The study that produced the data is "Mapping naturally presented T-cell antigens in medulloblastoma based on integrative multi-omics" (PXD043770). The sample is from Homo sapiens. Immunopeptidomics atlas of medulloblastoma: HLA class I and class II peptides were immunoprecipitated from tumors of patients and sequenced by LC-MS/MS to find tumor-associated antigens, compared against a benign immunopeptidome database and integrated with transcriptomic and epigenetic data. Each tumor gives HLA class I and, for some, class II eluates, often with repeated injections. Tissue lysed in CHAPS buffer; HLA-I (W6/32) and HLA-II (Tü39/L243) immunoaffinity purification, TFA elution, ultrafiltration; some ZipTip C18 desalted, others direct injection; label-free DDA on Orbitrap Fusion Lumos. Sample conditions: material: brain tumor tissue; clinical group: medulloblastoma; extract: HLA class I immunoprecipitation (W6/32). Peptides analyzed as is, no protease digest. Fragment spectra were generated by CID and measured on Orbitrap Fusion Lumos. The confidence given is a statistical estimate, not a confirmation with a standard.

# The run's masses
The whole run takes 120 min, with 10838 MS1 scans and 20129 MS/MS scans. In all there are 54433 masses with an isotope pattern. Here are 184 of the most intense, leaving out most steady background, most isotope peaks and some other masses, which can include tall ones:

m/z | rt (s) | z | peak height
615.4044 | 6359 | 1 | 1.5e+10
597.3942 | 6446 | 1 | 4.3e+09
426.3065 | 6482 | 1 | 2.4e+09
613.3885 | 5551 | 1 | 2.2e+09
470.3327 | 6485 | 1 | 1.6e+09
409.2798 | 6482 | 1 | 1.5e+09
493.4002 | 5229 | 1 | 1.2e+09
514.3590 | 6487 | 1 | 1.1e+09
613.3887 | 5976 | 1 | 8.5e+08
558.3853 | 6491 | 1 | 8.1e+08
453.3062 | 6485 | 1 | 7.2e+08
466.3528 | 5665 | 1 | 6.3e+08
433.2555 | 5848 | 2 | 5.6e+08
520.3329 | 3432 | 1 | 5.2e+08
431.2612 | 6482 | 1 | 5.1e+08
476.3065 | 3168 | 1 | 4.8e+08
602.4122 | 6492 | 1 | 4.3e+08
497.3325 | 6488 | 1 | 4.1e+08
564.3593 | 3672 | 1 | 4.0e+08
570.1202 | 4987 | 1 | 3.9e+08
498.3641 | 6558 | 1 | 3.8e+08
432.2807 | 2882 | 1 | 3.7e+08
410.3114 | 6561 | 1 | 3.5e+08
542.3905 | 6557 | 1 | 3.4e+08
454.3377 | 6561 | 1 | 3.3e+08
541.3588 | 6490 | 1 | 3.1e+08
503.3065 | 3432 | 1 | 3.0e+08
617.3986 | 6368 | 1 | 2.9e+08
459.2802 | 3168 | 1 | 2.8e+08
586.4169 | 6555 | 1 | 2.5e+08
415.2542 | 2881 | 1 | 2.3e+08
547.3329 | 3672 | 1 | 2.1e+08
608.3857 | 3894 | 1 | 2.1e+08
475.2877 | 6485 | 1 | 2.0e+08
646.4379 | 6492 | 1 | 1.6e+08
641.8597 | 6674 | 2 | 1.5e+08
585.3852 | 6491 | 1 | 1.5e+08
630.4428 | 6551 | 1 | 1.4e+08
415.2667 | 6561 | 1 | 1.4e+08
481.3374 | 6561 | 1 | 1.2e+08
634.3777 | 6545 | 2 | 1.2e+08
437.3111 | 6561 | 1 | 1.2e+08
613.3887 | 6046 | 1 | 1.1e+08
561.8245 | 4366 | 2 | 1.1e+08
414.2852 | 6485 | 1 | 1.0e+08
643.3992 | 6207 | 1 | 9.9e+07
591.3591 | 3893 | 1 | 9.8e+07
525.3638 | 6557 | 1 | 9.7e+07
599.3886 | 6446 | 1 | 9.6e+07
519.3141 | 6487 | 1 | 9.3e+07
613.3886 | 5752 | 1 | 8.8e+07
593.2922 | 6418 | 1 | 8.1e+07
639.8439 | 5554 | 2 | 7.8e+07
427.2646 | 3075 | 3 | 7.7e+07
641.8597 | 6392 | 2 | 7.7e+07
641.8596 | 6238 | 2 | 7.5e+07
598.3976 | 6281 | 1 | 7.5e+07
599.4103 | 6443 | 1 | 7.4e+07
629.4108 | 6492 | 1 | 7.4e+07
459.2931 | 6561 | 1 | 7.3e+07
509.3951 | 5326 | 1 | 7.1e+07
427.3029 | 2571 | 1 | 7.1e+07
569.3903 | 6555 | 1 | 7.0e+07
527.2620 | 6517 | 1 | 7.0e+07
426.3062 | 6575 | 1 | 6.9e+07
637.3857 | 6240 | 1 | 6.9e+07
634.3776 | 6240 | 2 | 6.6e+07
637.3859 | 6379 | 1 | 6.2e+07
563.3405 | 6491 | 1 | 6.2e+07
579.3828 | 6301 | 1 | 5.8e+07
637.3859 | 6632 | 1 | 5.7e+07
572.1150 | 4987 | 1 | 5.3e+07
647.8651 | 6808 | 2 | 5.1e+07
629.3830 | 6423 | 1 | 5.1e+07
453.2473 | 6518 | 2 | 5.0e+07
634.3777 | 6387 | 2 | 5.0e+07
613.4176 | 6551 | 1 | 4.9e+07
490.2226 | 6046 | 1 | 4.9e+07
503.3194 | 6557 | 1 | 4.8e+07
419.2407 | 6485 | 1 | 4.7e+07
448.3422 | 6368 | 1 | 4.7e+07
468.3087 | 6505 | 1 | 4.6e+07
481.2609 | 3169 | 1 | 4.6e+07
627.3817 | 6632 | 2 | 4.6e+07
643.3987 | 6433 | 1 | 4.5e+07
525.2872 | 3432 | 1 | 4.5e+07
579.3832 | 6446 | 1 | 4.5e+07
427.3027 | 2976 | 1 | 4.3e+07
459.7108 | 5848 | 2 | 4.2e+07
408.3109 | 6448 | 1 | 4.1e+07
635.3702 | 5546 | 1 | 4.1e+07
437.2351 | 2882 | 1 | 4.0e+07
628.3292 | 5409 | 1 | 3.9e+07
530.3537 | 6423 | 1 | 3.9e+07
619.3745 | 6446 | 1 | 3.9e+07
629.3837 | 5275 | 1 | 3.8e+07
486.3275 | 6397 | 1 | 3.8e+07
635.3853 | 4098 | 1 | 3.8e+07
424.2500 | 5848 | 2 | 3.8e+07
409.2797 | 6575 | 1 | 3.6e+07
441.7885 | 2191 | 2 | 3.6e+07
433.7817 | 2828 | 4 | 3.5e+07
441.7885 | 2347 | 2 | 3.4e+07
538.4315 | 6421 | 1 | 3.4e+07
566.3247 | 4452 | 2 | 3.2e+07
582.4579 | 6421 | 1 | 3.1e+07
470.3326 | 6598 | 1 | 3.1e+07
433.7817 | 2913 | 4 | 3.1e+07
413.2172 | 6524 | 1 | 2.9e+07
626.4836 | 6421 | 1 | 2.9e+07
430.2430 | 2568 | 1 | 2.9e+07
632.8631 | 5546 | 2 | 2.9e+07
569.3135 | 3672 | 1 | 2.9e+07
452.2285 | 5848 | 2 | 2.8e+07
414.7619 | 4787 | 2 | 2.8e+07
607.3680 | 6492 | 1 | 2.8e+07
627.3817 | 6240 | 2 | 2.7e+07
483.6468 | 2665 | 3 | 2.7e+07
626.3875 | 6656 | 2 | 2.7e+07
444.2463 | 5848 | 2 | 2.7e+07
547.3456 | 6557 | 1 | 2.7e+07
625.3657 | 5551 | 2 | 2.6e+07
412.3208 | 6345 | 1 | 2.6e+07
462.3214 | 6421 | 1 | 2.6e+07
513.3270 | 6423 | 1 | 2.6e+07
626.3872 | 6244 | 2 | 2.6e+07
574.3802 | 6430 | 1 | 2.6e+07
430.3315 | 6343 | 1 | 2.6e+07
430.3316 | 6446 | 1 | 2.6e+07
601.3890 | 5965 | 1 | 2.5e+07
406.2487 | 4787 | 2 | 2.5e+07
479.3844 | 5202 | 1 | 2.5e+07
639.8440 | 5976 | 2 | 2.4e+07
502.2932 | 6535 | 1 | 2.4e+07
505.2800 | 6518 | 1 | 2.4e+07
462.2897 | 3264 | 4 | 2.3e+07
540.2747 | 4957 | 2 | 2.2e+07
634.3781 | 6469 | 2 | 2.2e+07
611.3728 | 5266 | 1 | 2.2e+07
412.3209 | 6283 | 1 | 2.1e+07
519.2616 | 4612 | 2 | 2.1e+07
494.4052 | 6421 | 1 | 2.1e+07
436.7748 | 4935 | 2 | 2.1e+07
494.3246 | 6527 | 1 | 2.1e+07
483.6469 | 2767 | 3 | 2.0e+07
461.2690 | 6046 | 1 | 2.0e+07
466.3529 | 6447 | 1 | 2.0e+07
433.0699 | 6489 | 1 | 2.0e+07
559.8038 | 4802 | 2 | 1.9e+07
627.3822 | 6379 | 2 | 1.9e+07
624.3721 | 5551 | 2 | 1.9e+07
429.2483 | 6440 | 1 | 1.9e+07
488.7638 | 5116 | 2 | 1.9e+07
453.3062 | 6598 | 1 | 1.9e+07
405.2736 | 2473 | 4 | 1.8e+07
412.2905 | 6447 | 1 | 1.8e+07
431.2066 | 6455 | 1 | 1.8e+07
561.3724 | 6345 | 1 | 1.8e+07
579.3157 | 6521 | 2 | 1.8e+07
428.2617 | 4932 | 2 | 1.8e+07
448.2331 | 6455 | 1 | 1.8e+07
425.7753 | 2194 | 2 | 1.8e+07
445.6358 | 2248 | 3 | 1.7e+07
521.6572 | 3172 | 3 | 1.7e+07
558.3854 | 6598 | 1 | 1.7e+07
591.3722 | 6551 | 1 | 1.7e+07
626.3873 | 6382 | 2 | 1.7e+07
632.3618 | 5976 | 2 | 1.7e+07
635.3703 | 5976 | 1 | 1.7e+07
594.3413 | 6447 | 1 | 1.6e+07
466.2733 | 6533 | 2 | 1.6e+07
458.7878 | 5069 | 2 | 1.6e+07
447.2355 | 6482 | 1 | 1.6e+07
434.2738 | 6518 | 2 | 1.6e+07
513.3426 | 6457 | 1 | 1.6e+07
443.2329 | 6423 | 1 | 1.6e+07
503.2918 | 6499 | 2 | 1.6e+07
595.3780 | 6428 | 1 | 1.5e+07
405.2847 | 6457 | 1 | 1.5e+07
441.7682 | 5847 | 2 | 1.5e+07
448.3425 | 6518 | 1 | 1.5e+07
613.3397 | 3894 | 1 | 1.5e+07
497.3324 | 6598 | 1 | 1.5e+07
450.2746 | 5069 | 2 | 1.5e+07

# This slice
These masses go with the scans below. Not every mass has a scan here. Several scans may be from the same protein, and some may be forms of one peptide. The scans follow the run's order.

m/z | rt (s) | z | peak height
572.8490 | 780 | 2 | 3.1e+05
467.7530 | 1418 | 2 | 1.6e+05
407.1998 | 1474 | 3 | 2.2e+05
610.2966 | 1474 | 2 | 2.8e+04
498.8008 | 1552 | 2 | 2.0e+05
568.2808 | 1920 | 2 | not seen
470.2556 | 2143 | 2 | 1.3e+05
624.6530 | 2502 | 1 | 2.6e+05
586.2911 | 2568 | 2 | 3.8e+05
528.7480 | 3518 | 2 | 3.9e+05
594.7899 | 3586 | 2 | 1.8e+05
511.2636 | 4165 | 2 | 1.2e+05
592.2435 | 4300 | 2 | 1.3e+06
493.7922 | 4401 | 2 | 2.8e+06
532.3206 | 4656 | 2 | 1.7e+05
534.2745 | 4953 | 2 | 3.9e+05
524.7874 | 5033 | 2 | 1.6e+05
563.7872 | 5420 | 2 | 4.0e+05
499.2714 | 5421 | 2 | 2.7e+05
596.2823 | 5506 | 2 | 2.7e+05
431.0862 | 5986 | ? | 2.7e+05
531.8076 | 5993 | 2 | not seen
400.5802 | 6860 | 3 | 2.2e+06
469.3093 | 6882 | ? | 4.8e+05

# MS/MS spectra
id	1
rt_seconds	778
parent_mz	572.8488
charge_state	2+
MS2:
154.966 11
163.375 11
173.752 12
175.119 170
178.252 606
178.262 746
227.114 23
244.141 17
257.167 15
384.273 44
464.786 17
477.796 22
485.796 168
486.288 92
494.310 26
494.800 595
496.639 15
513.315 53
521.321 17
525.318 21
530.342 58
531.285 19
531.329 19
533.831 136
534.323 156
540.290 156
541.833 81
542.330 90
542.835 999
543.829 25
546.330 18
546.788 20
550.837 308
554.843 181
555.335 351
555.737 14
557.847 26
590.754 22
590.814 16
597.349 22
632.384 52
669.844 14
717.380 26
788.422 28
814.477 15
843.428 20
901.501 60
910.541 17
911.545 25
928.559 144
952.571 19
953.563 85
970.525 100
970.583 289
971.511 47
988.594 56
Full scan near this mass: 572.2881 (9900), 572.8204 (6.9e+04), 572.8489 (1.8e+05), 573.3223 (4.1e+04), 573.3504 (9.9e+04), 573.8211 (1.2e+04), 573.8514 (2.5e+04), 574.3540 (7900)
Peptide: RVKESITRR, probability 0.95
Protein: Filamin-A (FLNA, P21333)
Ion assignments: 175.119 y1+ +R, 632.384 y5+, 988.594 y8+ +VKE, 494.800 y8++, 384.273 b3+ +RVK, 513.315 b4+ +E, 814.477 b7+ +SIT, 970.583 b8+ +R, 485.796 b8++, 486.288 y8-NH3++, 952.571 b8-H2O+, 953.563 b8-NH3+

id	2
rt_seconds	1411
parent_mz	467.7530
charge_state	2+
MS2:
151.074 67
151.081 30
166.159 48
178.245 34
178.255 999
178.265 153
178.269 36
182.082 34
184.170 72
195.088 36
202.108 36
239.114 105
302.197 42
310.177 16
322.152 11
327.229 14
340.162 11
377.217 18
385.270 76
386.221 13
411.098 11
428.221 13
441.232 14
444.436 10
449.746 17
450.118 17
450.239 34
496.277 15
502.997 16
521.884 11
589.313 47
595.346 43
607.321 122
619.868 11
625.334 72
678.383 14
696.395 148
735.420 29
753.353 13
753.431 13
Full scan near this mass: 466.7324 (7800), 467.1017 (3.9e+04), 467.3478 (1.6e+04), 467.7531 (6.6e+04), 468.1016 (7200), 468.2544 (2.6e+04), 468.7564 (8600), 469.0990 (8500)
Peptide: THTVSVKY, probability 0.99
Protein: Filamin-A (FLNA, P21333)
Ion assignments: 182.082 y1+ +Y, 310.177 y2+ +K, 496.277 y4+ +SV, 595.346 y5+ +V, 696.395 y6+ +T, 239.114 b2+ +TH, 340.162 b3+ +T, 625.334 b6+ +VSV, 753.431 b7+ +K, 377.217 b7++, 678.383 y6-H2O+, 322.152 b3-H2O+, 607.321 b6-H2O+, 735.420 b7-H2O+

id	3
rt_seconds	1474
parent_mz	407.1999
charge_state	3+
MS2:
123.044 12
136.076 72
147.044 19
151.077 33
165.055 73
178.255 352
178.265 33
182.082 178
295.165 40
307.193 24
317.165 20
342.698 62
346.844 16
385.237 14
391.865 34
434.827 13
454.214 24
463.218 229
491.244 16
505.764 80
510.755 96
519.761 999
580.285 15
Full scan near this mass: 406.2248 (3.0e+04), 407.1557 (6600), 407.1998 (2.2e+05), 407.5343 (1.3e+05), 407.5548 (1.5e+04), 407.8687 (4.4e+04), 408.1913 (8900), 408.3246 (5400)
Peptide: THTRHYELY, probability 0.99
Protein: Septin-11 (SEPTIN11, Q9NVA2) (or a close relative)
Ion assignments: 182.082 y1+ +Y, 295.165 y2+ +L, 491.244 y7++, 317.165 b5++, 463.218 b7++ +YE, 519.761 b8++ +L, 454.214 b7-H2O++, 510.755 b8-H2O++, 136.076 Imm-Y

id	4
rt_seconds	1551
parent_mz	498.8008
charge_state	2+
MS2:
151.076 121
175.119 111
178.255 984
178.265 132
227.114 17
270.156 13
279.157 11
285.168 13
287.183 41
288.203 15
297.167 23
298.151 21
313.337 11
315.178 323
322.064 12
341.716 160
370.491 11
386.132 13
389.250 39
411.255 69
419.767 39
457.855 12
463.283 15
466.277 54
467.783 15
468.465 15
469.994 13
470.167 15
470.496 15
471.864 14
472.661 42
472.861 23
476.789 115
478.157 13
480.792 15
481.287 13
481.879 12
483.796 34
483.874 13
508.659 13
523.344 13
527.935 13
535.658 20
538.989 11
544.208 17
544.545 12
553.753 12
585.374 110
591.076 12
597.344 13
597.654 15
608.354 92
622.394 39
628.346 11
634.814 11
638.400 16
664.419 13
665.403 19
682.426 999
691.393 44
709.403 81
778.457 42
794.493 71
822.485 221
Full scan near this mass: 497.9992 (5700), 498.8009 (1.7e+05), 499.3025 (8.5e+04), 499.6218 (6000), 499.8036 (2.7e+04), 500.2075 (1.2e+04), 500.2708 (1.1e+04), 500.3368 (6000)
Peptide: ASRPPVTLR, probability 0.99
Protein: Poly(rC)-binding protein 1 (PCBP1, Q15365) (or a close relative)
Ion assignments: 175.119 y1+ +R, 288.203 y2+ +L, 389.250 y3+ +T, 585.374 y5+ +PV, 682.426 y6+ +P, 341.716 y6++, 419.767 y7++ +R, 463.283 y8++ +S, 315.178 b3+ +ASR, 608.354 b6+ +PPV, 709.403 b7+ +T, 822.485 b8+ +L, 664.419 y6-H2O+, 665.403 y6-NH3+, 411.255 y7-NH3++, 297.167 b3-H2O+, 298.151 b3-NH3+, 691.393 b7-H2O+, 287.183 a3+, 794.493 a8+

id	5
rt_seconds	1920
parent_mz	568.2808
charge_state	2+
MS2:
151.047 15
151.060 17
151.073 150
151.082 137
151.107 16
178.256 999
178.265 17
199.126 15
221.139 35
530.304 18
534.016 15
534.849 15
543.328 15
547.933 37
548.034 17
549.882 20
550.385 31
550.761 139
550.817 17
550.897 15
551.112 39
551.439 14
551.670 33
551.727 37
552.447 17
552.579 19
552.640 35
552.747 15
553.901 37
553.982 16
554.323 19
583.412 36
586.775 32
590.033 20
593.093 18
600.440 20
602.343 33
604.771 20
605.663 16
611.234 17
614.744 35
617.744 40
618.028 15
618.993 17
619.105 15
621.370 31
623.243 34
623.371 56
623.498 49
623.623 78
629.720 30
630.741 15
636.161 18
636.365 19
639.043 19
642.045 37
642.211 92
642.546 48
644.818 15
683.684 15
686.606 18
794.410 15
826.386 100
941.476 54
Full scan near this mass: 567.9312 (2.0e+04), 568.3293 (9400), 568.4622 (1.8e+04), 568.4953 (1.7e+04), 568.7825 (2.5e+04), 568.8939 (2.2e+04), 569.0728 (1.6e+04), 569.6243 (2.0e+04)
Peptide: GHFENLQKY, probability 0.90
Protein: Cip1-interacting zinc finger protein (CIZ1, Q9ULV3)
Ion assignments: 794.410 y6+, 941.476 y7+ +F, 826.386 b7+

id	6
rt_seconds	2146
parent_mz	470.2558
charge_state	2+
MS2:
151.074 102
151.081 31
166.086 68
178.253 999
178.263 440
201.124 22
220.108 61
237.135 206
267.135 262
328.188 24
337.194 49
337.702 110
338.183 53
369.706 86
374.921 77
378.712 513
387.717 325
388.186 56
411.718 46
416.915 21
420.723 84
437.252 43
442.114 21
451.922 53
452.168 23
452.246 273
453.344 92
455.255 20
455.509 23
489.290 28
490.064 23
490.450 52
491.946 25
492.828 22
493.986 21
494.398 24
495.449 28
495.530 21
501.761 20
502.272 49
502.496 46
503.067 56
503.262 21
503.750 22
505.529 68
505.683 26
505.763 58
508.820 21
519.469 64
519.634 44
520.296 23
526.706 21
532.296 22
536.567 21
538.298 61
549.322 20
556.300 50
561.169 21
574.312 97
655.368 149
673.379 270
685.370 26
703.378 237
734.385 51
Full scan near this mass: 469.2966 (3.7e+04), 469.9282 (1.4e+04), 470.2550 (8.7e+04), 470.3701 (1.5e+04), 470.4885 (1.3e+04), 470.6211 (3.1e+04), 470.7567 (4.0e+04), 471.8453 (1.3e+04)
Peptide: VHTVHVTF, probability 0.99
Protein: Filamin-A (FLNA, P21333)
Ion assignments: 166.086 y1+ +F, 267.135 y2+ +T, 503.262 y4+ +HV, 703.378 y6+ +TV, 420.723 y7++ +H, 237.135 b2+ +VH, 338.183 b3+ +T, 437.252 b4+ +V, 574.312 b5+ +H, 673.379 b6+ +V, 337.194 b6++, 387.717 b7++ +T, 685.370 y6-H2O+, 411.718 y7-H2O++, 556.300 b5-H2O+, 655.368 b6-H2O+, 328.188 b6-H2O++, 378.712 b7-H2O++, 201.124 int. TV

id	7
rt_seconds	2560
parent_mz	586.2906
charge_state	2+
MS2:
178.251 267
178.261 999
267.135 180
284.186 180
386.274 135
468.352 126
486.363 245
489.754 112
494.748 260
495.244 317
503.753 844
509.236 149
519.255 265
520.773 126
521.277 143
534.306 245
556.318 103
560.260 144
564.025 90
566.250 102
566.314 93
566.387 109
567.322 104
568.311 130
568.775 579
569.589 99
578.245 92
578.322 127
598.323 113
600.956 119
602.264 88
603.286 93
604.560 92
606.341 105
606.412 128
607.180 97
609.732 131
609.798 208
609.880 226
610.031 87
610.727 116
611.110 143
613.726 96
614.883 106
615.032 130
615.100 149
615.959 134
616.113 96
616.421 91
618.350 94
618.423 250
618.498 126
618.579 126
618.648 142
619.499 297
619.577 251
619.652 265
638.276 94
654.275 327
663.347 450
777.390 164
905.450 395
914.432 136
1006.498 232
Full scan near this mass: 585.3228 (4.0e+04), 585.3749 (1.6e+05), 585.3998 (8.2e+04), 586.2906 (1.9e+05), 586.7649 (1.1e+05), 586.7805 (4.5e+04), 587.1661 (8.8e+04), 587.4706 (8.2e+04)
Peptide: TRYLENQTF, probability 0.99
Protein: Kinesin-like protein KIF2A (KIF2A, O00139)
Ion assignments: 267.135 y2+ +TF, 509.236 y4+ +NQ, 638.276 y5+ +E, 914.432 y7+ +YL, 534.306 b4+, 663.347 b5+ +E, 777.390 b6+ +N, 905.450 b7+ +Q, 1006.498 b8+ +T, 503.753 b8++, 494.748 b8-H2O++, 495.244 b8-NH3++

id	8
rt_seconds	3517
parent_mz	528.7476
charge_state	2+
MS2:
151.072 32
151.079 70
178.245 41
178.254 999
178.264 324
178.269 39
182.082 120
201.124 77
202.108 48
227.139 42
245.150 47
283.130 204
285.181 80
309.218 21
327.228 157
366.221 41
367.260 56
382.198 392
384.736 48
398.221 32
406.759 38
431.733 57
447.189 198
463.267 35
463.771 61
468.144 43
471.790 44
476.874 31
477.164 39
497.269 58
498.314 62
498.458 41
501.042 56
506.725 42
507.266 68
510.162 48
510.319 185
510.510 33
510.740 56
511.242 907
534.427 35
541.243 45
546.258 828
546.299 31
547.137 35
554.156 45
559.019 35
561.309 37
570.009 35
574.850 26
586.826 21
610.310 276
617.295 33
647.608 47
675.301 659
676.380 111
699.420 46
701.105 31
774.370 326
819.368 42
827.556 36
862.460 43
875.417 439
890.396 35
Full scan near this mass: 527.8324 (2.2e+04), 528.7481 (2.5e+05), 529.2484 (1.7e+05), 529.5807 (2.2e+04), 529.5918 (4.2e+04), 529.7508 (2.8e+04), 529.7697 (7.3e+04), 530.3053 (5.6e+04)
Peptide: GPYEVEVTY, probability 0.99
Protein: Filamin-A (FLNA, P21333)
Ion assignments: 182.082 y1+ +Y, 283.130 y2+ +T, 382.198 y3+ +V, 511.242 y4+ +E, 610.310 y5+ +V, 447.189 b4+, 546.258 b5+ +V, 675.301 b6+ +E, 774.370 b7+ +V, 875.417 b8+ +T, 201.124 int. VT

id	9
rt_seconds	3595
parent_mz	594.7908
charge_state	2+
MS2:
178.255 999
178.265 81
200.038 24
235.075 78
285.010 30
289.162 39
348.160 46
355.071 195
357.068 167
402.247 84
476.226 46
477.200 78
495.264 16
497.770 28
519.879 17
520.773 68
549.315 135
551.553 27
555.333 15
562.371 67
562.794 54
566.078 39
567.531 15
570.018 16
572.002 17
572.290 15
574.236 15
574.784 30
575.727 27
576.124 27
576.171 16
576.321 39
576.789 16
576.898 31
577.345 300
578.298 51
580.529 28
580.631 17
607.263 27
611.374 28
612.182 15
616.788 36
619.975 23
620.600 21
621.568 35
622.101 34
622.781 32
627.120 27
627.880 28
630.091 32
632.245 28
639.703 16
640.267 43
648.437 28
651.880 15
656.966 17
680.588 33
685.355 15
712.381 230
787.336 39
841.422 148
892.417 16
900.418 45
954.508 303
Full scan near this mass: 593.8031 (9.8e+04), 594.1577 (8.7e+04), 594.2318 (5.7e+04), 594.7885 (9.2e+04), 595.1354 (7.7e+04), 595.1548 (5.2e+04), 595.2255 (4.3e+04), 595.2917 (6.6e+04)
Peptide: SM[Oxidation]LEYFINR, probability 0.99
Protein: Fatty acyl-CoA reductase 2 (FAR2, Q96K12)
Ion assignments: 289.162 y2+ +NR, 402.247 y3+ +I, 549.315 y4+ +F, 712.381 y5+ +Y, 841.422 y6+ +E, 954.508 y7+ +L, 235.075 b2+ +SM[Oxidation], 348.160 b3+ +L, 477.200 b4+ +E, 640.267 b5+ +Y, 787.336 b6+ +F, 900.418 b7+ +I, 562.794 prec-CH4SO++

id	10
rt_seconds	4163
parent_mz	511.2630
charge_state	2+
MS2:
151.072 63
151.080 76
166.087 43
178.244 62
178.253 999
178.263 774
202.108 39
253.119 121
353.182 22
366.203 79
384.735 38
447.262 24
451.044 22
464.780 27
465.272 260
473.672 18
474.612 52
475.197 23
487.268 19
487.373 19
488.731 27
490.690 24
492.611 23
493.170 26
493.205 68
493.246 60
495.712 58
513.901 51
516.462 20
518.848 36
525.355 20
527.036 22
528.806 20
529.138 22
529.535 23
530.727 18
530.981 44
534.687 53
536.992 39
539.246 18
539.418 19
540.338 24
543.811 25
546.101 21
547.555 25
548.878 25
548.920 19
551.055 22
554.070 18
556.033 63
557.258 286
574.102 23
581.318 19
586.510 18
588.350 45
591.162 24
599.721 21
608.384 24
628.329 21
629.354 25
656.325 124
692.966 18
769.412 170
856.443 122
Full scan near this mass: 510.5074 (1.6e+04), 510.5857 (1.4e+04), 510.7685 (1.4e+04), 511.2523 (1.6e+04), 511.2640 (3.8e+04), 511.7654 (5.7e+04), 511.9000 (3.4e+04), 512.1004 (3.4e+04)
Peptide: EIQGEVLSF, probability 0.99
Protein: BAG family molecular chaperone regulator 5 (BAG5, Q9UL15)
Ion assignments: 166.087 y1+ +F, 253.119 y2+ +S, 366.203 y3+ +L, 465.272 y4+ +V, 557.258 b5+, 656.325 b6+ +V, 769.412 b7+ +L, 856.443 b8+ +S, 447.262 y4-H2O+, 353.182 b3-H2O+, 539.246 b5-H2O+, 628.329 a6+

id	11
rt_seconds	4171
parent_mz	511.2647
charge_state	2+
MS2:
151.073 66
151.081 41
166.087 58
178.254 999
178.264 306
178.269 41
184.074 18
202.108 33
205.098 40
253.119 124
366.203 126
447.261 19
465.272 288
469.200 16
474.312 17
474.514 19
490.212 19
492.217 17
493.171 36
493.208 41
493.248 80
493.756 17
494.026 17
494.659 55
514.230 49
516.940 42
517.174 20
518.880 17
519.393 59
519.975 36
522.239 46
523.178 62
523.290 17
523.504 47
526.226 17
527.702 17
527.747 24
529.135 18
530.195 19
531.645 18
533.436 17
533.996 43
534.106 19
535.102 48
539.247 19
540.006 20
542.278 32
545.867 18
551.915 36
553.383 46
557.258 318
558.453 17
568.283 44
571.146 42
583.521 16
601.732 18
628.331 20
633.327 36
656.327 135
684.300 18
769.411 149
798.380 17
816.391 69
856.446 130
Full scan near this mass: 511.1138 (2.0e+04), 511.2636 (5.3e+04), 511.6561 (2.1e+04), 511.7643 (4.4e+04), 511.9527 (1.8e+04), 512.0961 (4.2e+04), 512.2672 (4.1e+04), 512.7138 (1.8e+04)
The same precursor as scan 10 and at about the same time. The peaks in common include scan 10's b5+, b6+, b7+, b8+, y1+, y2+, y3+ and y4+.
Peptide: EIQGEVLSF, probability 0.98
Protein: BAG family molecular chaperone regulator 5 (BAG5, Q9UL15)
Ion assignments: 166.087 y1+ +F, 253.119 y2+ +S, 366.203 y3+ +L, 465.272 y4+ +V, 557.258 b5+, 656.327 b6+ +V, 769.411 b7+ +L, 856.446 b8+ +S, 447.261 y4-H2O+, 633.327 y6-H2O+, 539.247 b5-H2O+, 628.331 a6+

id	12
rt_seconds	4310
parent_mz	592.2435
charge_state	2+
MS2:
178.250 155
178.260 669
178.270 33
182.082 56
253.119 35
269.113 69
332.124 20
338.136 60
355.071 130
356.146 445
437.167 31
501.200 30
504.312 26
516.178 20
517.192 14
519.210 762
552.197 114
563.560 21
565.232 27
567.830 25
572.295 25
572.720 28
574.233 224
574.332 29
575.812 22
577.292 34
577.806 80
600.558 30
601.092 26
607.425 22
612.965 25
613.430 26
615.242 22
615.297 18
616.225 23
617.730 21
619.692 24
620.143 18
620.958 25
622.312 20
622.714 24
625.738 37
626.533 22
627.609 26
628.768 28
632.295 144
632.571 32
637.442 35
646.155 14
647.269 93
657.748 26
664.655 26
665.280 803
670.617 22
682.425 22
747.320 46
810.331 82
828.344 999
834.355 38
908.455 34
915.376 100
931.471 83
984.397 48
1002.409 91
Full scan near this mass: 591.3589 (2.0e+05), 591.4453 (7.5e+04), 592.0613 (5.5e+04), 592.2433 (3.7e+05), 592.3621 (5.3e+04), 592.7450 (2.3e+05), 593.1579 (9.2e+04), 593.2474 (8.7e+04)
Peptide: DSFSDLYSSY, probability 0.99
Protein: Nucleoporin NDC1 (NDC1, Q9BTX1)
Ion assignments: 182.082 y1+ +Y, 269.113 y2+ +S, 356.146 y3+ +S, 519.210 y4+ +Y, 632.295 y5+ +L, 747.320 y6+ +D, 834.355 y7+ +S, 437.167 b4+, 552.197 b5+ +D, 665.280 b6+ +L, 828.344 b7+ +Y, 915.376 b8+ +S, 1002.409 b9+ +S, 338.136 y3-H2O+, 501.200 y4-H2O+, 332.124 b3-H2O+, 647.269 b6-H2O+, 810.331 b7-H2O+, 984.397 b9-H2O+

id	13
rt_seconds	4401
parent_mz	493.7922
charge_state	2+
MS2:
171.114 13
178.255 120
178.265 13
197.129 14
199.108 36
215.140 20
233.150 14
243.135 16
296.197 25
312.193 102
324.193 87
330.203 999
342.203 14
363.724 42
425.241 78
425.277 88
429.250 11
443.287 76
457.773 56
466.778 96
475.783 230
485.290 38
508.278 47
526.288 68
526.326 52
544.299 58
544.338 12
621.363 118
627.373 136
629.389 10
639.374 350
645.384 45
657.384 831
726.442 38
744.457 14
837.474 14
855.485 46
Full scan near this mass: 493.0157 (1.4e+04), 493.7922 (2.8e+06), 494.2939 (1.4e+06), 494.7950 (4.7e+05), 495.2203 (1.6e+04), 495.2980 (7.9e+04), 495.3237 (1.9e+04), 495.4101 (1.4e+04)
Peptide: EIVTTIPTI, probability 0.99
Protein: ADP-ribosylation factor 1 (ARF1, P84077) (or a close relative)
Ion assignments: 233.150 y2+ +TI, 330.203 y3+ +P, 443.287 y4+ +I, 544.338 y5+ +T, 645.384 y6+ +T, 744.457 y7+ +V, 243.135 b2+ +EI, 342.203 b3+ +V, 544.299 b5+ +TT, 657.384 b6+ +I, 855.485 b8+ +PT, 312.193 y3-H2O+, 425.277 y4-H2O+, 526.326 y5-H2O+, 627.373 y6-H2O+, 726.442 y7-H2O+, 324.193 b3-H2O+, 425.241 b4-H2O+, 526.288 b5-H2O+, 639.374 b6-H2O+, 837.474 b8-H2O+, 215.140 a2+, 629.389 a6+, 171.114 int. PT-CO, 199.108 int. PT

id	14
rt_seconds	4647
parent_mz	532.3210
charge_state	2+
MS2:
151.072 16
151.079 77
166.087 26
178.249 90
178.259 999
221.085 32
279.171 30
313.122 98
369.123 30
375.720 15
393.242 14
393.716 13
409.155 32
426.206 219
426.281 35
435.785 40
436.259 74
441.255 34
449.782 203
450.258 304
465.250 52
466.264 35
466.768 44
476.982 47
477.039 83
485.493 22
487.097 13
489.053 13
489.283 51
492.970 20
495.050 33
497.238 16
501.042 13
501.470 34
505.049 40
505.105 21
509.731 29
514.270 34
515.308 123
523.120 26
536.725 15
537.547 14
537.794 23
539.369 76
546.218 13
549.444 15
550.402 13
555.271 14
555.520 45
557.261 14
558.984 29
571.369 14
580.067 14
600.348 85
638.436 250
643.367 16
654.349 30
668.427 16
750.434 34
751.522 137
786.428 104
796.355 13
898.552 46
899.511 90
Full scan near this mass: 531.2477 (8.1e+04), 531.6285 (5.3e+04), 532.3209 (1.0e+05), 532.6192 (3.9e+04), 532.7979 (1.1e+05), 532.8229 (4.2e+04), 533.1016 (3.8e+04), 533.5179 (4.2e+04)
Peptide: GRVLLVLM[Oxidation]F, probability 0.99
Protein: Surfeit locus protein 4 (SURF4, O15260)
Ion assignments: 166.087 y1+ +F, 313.122 y2+ +M[Oxidation], 426.206 y3+ +L, 426.281 b4+, 539.369 b5+ +L, 638.436 b6+ +V, 751.522 b7+ +L, 898.552 b8+ +M[Oxidation], 449.782 b8++

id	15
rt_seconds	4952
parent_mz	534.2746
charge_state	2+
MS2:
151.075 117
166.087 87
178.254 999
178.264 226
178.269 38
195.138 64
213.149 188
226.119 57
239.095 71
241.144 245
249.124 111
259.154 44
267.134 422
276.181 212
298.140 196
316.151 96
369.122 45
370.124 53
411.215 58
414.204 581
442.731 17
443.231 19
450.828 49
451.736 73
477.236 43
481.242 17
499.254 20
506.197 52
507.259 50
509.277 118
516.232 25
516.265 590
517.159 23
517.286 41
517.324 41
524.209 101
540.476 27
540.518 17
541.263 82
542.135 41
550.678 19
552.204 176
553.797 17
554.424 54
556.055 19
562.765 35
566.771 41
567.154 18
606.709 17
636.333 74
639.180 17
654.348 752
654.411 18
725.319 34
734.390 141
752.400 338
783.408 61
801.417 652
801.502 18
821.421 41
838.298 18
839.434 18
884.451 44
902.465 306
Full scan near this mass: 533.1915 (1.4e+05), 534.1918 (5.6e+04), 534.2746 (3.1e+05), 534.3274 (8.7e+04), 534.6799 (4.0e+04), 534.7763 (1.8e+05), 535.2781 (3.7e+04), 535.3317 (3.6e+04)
Peptide: EVSPQLFTF, probability 0.99
Protein: Kinesin-like protein KIF2A (KIF2A, O00139)
Ion assignments: 166.087 y1+ +F, 267.134 y2+ +T, 414.204 y3+ +F, 752.400 y6+ +PQL, 839.434 y7+ +S, 316.151 b3+ +EVS, 541.263 b5+ +PQ, 654.348 b6+ +L, 801.417 b7+ +F, 902.465 b8+ +T, 249.124 y2-H2O+, 509.277 y4-H2O+, 734.390 y6-H2O+, 821.421 y7-H2O+, 298.140 b3-H2O+, 636.333 b6-H2O+, 783.408 b7-H2O+, 884.451 b8-H2O+, 226.119 int. PQ

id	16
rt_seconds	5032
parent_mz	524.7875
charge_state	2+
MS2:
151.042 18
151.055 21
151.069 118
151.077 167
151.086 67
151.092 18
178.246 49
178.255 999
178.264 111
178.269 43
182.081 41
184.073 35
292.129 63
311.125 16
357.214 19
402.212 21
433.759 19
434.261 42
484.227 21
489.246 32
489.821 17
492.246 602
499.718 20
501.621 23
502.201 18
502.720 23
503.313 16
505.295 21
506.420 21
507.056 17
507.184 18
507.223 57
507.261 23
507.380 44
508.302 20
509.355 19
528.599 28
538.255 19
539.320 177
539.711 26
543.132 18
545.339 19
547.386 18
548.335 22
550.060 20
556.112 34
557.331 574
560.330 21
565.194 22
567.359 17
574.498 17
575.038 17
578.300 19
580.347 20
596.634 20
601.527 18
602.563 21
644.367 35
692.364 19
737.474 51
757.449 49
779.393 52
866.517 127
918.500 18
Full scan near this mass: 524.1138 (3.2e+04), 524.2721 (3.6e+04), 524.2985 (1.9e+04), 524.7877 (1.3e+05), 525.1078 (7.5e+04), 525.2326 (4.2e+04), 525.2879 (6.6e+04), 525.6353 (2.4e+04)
Peptide: GVISSISLSW, probability 0.99
Protein: TBC1 domain family member 9B (TBC1D9B, Q66K14)
Ion assignments: 292.129 y2+ +SW, 492.246 y4+ +SL, 692.364 y6+ +SI, 779.393 y7+ +S, 357.214 b4+, 557.331 b6+ +SI, 644.367 b7+ +S, 757.449 b8+ +L, 539.320 b6-H2O+

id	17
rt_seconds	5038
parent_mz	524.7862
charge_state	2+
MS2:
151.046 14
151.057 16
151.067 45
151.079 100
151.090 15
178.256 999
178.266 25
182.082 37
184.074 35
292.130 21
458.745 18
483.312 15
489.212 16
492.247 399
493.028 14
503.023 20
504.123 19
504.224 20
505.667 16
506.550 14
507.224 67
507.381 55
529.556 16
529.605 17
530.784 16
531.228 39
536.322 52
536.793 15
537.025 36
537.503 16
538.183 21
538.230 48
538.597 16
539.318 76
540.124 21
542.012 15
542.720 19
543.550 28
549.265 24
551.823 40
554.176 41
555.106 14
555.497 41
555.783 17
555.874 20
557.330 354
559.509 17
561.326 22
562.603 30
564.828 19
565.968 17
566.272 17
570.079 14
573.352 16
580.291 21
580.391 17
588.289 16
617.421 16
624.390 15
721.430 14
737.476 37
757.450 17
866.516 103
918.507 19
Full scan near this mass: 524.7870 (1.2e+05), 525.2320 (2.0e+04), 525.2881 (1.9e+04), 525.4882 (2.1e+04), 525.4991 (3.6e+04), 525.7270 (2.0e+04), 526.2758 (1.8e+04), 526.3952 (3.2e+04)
Peptide: GVISSISLSW, probability 0.35
Protein: TBC1 domain family member 9B (TBC1D9B, Q66K14), if the peptide is right
Ion assignments: 292.130 y2+ +SW, 492.247 y4+ +SL, 557.330 b6+, 757.450 b8+ +SL, 539.318 b6-H2O+

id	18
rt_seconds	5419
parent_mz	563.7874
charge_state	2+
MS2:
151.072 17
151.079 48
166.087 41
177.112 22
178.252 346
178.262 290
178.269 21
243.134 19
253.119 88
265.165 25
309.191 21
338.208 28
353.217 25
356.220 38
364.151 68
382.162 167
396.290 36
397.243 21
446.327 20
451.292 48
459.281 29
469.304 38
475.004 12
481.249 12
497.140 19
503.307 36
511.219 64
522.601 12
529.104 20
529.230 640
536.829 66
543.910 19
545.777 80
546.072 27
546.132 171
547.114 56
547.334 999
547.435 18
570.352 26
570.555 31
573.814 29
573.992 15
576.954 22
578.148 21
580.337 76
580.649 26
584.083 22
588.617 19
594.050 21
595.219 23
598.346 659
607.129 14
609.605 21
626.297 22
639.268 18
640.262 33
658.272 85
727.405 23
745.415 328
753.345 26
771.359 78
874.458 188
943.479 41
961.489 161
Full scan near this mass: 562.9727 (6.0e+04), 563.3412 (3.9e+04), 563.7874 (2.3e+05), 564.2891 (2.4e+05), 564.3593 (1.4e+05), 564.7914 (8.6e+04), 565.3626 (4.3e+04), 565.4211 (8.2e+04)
Peptide: EIILEFESF, probability 0.99
Protein: Neuropilin-1 (NRP1, O14786)
Ion assignments: 166.087 y1+ +F, 253.119 y2+ +S, 382.162 y3+ +E, 529.230 y4+ +F, 658.272 y5+ +E, 771.359 y6+ +L, 243.134 b2+ +EI, 356.220 b3+ +I, 469.304 b4+ +L, 598.346 b5+ +E, 745.415 b6+ +F, 874.458 b7+ +E, 961.489 b8+ +S, 364.151 y3-H2O+, 511.219 y4-H2O+, 640.262 y5-H2O+, 753.345 y6-H2O+, 338.208 b3-H2O+, 451.292 b4-H2O+, 580.337 b5-H2O+, 727.405 b6-H2O+, 943.479 b8-H2O+, 570.352 a5+

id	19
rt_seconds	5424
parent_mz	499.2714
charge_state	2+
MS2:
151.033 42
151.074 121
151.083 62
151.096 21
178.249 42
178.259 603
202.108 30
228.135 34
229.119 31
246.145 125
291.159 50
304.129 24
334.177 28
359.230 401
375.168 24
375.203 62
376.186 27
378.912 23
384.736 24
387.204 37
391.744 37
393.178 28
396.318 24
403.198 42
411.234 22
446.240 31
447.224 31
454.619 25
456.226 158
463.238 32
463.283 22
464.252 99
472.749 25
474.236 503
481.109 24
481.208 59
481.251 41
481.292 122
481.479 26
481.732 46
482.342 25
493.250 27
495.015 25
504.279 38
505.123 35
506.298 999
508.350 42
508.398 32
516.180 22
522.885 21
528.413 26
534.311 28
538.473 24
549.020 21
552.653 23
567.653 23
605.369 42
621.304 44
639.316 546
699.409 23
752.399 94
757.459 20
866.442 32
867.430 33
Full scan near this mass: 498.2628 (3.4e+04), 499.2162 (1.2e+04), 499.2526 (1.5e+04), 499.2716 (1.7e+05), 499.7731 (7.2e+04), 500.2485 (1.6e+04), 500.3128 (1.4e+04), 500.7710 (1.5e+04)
Peptide: ASSFVFLNL, probability 0.99
Protein: Surfeit locus protein 4 (SURF4, O15260)
Ion assignments: 246.145 y2+ +NL, 359.230 y3+ +L, 506.298 y4+ +F, 605.369 y5+ +V, 393.178 b4+, 639.316 b6+ +VF, 752.399 b7+ +L, 866.442 b8+ +N, 228.135 y2-H2O+, 229.119 y2-NH3+, 375.168 b4-H2O+, 474.236 b5-H2O+, 621.304 b6-H2O+, 334.177 int. SFV, 375.203 int. FLN

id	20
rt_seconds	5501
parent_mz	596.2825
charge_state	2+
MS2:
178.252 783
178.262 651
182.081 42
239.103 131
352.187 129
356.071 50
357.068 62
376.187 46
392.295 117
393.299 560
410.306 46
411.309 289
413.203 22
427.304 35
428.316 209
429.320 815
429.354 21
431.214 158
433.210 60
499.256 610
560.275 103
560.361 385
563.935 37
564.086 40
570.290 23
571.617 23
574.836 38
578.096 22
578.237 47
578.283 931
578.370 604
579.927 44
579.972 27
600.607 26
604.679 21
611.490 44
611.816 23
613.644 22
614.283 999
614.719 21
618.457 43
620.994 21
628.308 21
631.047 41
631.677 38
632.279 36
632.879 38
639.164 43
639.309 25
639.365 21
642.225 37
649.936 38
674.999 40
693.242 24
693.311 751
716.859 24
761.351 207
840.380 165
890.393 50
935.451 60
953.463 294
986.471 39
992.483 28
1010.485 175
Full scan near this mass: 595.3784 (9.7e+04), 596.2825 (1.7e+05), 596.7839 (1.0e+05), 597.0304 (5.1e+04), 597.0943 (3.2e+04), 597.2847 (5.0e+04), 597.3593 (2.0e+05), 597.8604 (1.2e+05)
Peptide: STIEFDFLGY, probability 0.99
Protein: Ethanolamine kinase 1 (ETNK1, Q9HBU6)
Ion assignments: 182.081 y1+ +Y, 239.103 y2+ +G, 352.187 y3+ +L, 499.256 y4+ +F, 614.283 y5+ +D, 761.351 y6+ +F, 890.393 y7+ +E, 431.214 b4+, 578.283 b5+ +F, 693.311 b6+ +D, 840.380 b7+ +F, 953.463 b8+ +L, 1010.485 b9+ +G, 413.203 b4-H2O+, 560.275 b5-H2O+, 935.451 b8-H2O+, 992.483 b9-H2O+, 376.187 int. DFL, 433.210 int. DFLG

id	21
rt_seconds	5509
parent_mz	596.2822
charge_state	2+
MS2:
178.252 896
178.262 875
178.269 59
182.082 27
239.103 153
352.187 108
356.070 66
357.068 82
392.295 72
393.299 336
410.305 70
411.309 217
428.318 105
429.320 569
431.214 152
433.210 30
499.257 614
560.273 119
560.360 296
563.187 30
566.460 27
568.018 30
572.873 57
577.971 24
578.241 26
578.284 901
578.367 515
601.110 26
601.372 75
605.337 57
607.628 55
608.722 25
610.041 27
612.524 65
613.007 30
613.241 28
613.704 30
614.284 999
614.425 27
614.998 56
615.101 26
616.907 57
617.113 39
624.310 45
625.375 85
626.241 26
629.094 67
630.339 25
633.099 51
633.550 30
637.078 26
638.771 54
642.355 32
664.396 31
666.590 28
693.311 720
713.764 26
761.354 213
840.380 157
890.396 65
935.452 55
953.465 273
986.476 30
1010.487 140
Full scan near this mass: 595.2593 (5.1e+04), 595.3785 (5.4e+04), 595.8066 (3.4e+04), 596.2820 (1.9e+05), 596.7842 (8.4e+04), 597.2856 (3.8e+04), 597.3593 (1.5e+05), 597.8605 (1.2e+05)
Same precursor as scan 20 and at about the same time. Recurring here: scan 20's b9+, y1+, y2+, y3+, y4+, y5+, y6+ and y7+.
Peptide: STIEFDFLGY, probability 0.99
Protein: Ethanolamine kinase 1 (ETNK1, Q9HBU6)
Ion assignments: 182.082 y1+ +Y, 239.103 y2+ +G, 352.187 y3+ +L, 499.257 y4+ +F, 614.284 y5+ +D, 761.354 y6+ +F, 890.396 y7+ +E, 431.214 b4+, 578.284 b5+ +F, 693.311 b6+ +D, 840.380 b7+ +F, 953.465 b8+ +L, 1010.487 b9+ +G, 560.273 b5-H2O+, 935.452 b8-H2O+, 433.210 int. DFLG

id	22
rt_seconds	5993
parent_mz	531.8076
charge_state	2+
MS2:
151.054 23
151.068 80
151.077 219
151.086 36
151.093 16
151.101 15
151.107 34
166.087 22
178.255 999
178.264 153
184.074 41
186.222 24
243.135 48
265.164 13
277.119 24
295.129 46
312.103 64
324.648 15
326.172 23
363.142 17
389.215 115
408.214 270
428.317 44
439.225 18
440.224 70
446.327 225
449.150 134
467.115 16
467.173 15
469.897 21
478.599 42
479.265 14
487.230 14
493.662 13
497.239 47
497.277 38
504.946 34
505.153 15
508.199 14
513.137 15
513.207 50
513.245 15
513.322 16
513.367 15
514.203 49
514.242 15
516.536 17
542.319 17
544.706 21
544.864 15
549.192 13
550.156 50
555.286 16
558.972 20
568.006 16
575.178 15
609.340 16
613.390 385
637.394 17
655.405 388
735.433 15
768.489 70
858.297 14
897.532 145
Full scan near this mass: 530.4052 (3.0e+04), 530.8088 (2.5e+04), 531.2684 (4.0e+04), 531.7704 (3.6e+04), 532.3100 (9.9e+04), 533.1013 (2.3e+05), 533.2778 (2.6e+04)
Peptide: EVVTLLLEF, probability 0.99
Protein: Protein TANC1 (TANC1, Q9C0D5)
Ion assignments: 166.087 y1+ +F, 295.129 y2+ +E, 408.214 y3+ +L, 735.433 y6+ +TLL, 542.319 b5+, 655.405 b6+ +L, 768.489 b7+ +L, 897.532 b8+ +E, 277.119 y2-H2O+, 637.394 b6-H2O+

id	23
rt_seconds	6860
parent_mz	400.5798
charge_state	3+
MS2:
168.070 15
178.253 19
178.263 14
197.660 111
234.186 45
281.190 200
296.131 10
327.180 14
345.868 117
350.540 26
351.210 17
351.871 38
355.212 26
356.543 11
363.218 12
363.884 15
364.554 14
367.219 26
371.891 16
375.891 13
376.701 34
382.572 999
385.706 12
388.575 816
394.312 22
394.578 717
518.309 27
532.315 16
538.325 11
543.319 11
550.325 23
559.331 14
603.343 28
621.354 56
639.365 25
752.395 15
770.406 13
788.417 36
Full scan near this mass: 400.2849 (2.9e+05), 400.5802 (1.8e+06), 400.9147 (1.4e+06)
Peptide: unidentified

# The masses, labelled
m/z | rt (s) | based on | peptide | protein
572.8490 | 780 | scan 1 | RVKESITRR | FLNA
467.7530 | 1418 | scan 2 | THTVSVKY | FLNA
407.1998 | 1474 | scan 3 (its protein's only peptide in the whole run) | THTRHYELY | SEPTIN11 (or a close relative) (rests on one peptide)
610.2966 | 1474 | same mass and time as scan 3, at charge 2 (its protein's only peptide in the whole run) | THTRHYELY | SEPTIN11 (or a close relative) (rests on one peptide)
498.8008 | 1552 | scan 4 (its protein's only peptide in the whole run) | ASRPPVTLR | PCBP1 (or a close relative) (rests on one peptide)
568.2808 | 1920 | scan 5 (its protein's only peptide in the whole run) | GHFENLQKY | CIZ1 (rests on one peptide)
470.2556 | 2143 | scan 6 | VHTVHVTF | FLNA
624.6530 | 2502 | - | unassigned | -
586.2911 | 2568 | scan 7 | TRYLENQTF | KIF2A
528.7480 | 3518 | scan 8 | GPYEVEVTY | FLNA
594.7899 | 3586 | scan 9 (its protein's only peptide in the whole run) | SM[Oxidation]LEYFINR | FAR2 (rests on one peptide)
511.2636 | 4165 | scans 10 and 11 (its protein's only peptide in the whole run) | EIQGEVLSF | BAG5 (rests on one peptide)
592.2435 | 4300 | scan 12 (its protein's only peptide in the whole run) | DSFSDLYSSY | NDC1 (rests on one peptide)
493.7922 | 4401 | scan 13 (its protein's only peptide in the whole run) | EIVTTIPTI | ARF1 (or a close relative) (rests on one peptide)
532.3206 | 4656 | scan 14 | GRVLLVLM[Oxidation]F | SURF4
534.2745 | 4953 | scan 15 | EVSPQLFTF | KIF2A
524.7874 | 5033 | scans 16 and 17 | GVISSISLSW | TBC1D9B
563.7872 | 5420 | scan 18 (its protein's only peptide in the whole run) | EIILEFESF | NRP1 (rests on one peptide)
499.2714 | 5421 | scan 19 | ASSFVFLNL | SURF4
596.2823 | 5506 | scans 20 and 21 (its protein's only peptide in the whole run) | STIEFDFLGY | ETNK1 (rests on one peptide)
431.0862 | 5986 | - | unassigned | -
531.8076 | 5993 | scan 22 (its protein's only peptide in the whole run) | EVVTLLLEF | TANC1 (rests on one peptide)
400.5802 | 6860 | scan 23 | unassigned | -
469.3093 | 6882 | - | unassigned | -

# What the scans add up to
- Scans 1, 2, 6 and 8: 4 peptides of Filamin-A (FLNA, P21333). These scans cover residues 453-460, 1039-1047, 2139-2147 and 2209-2216 of its 2647 residues.
- Scans 7 and 15: 2 peptides of Kinesin-like protein KIF2A (KIF2A, O00139). These scans cover residues 266-274 and 602-610 of its 706 residues.
- Scans 14 and 19: 2 peptides of Surfeit locus protein 4 (SURF4, O15260). These scans cover residues 66-74 and 161-169 of its 269 residues.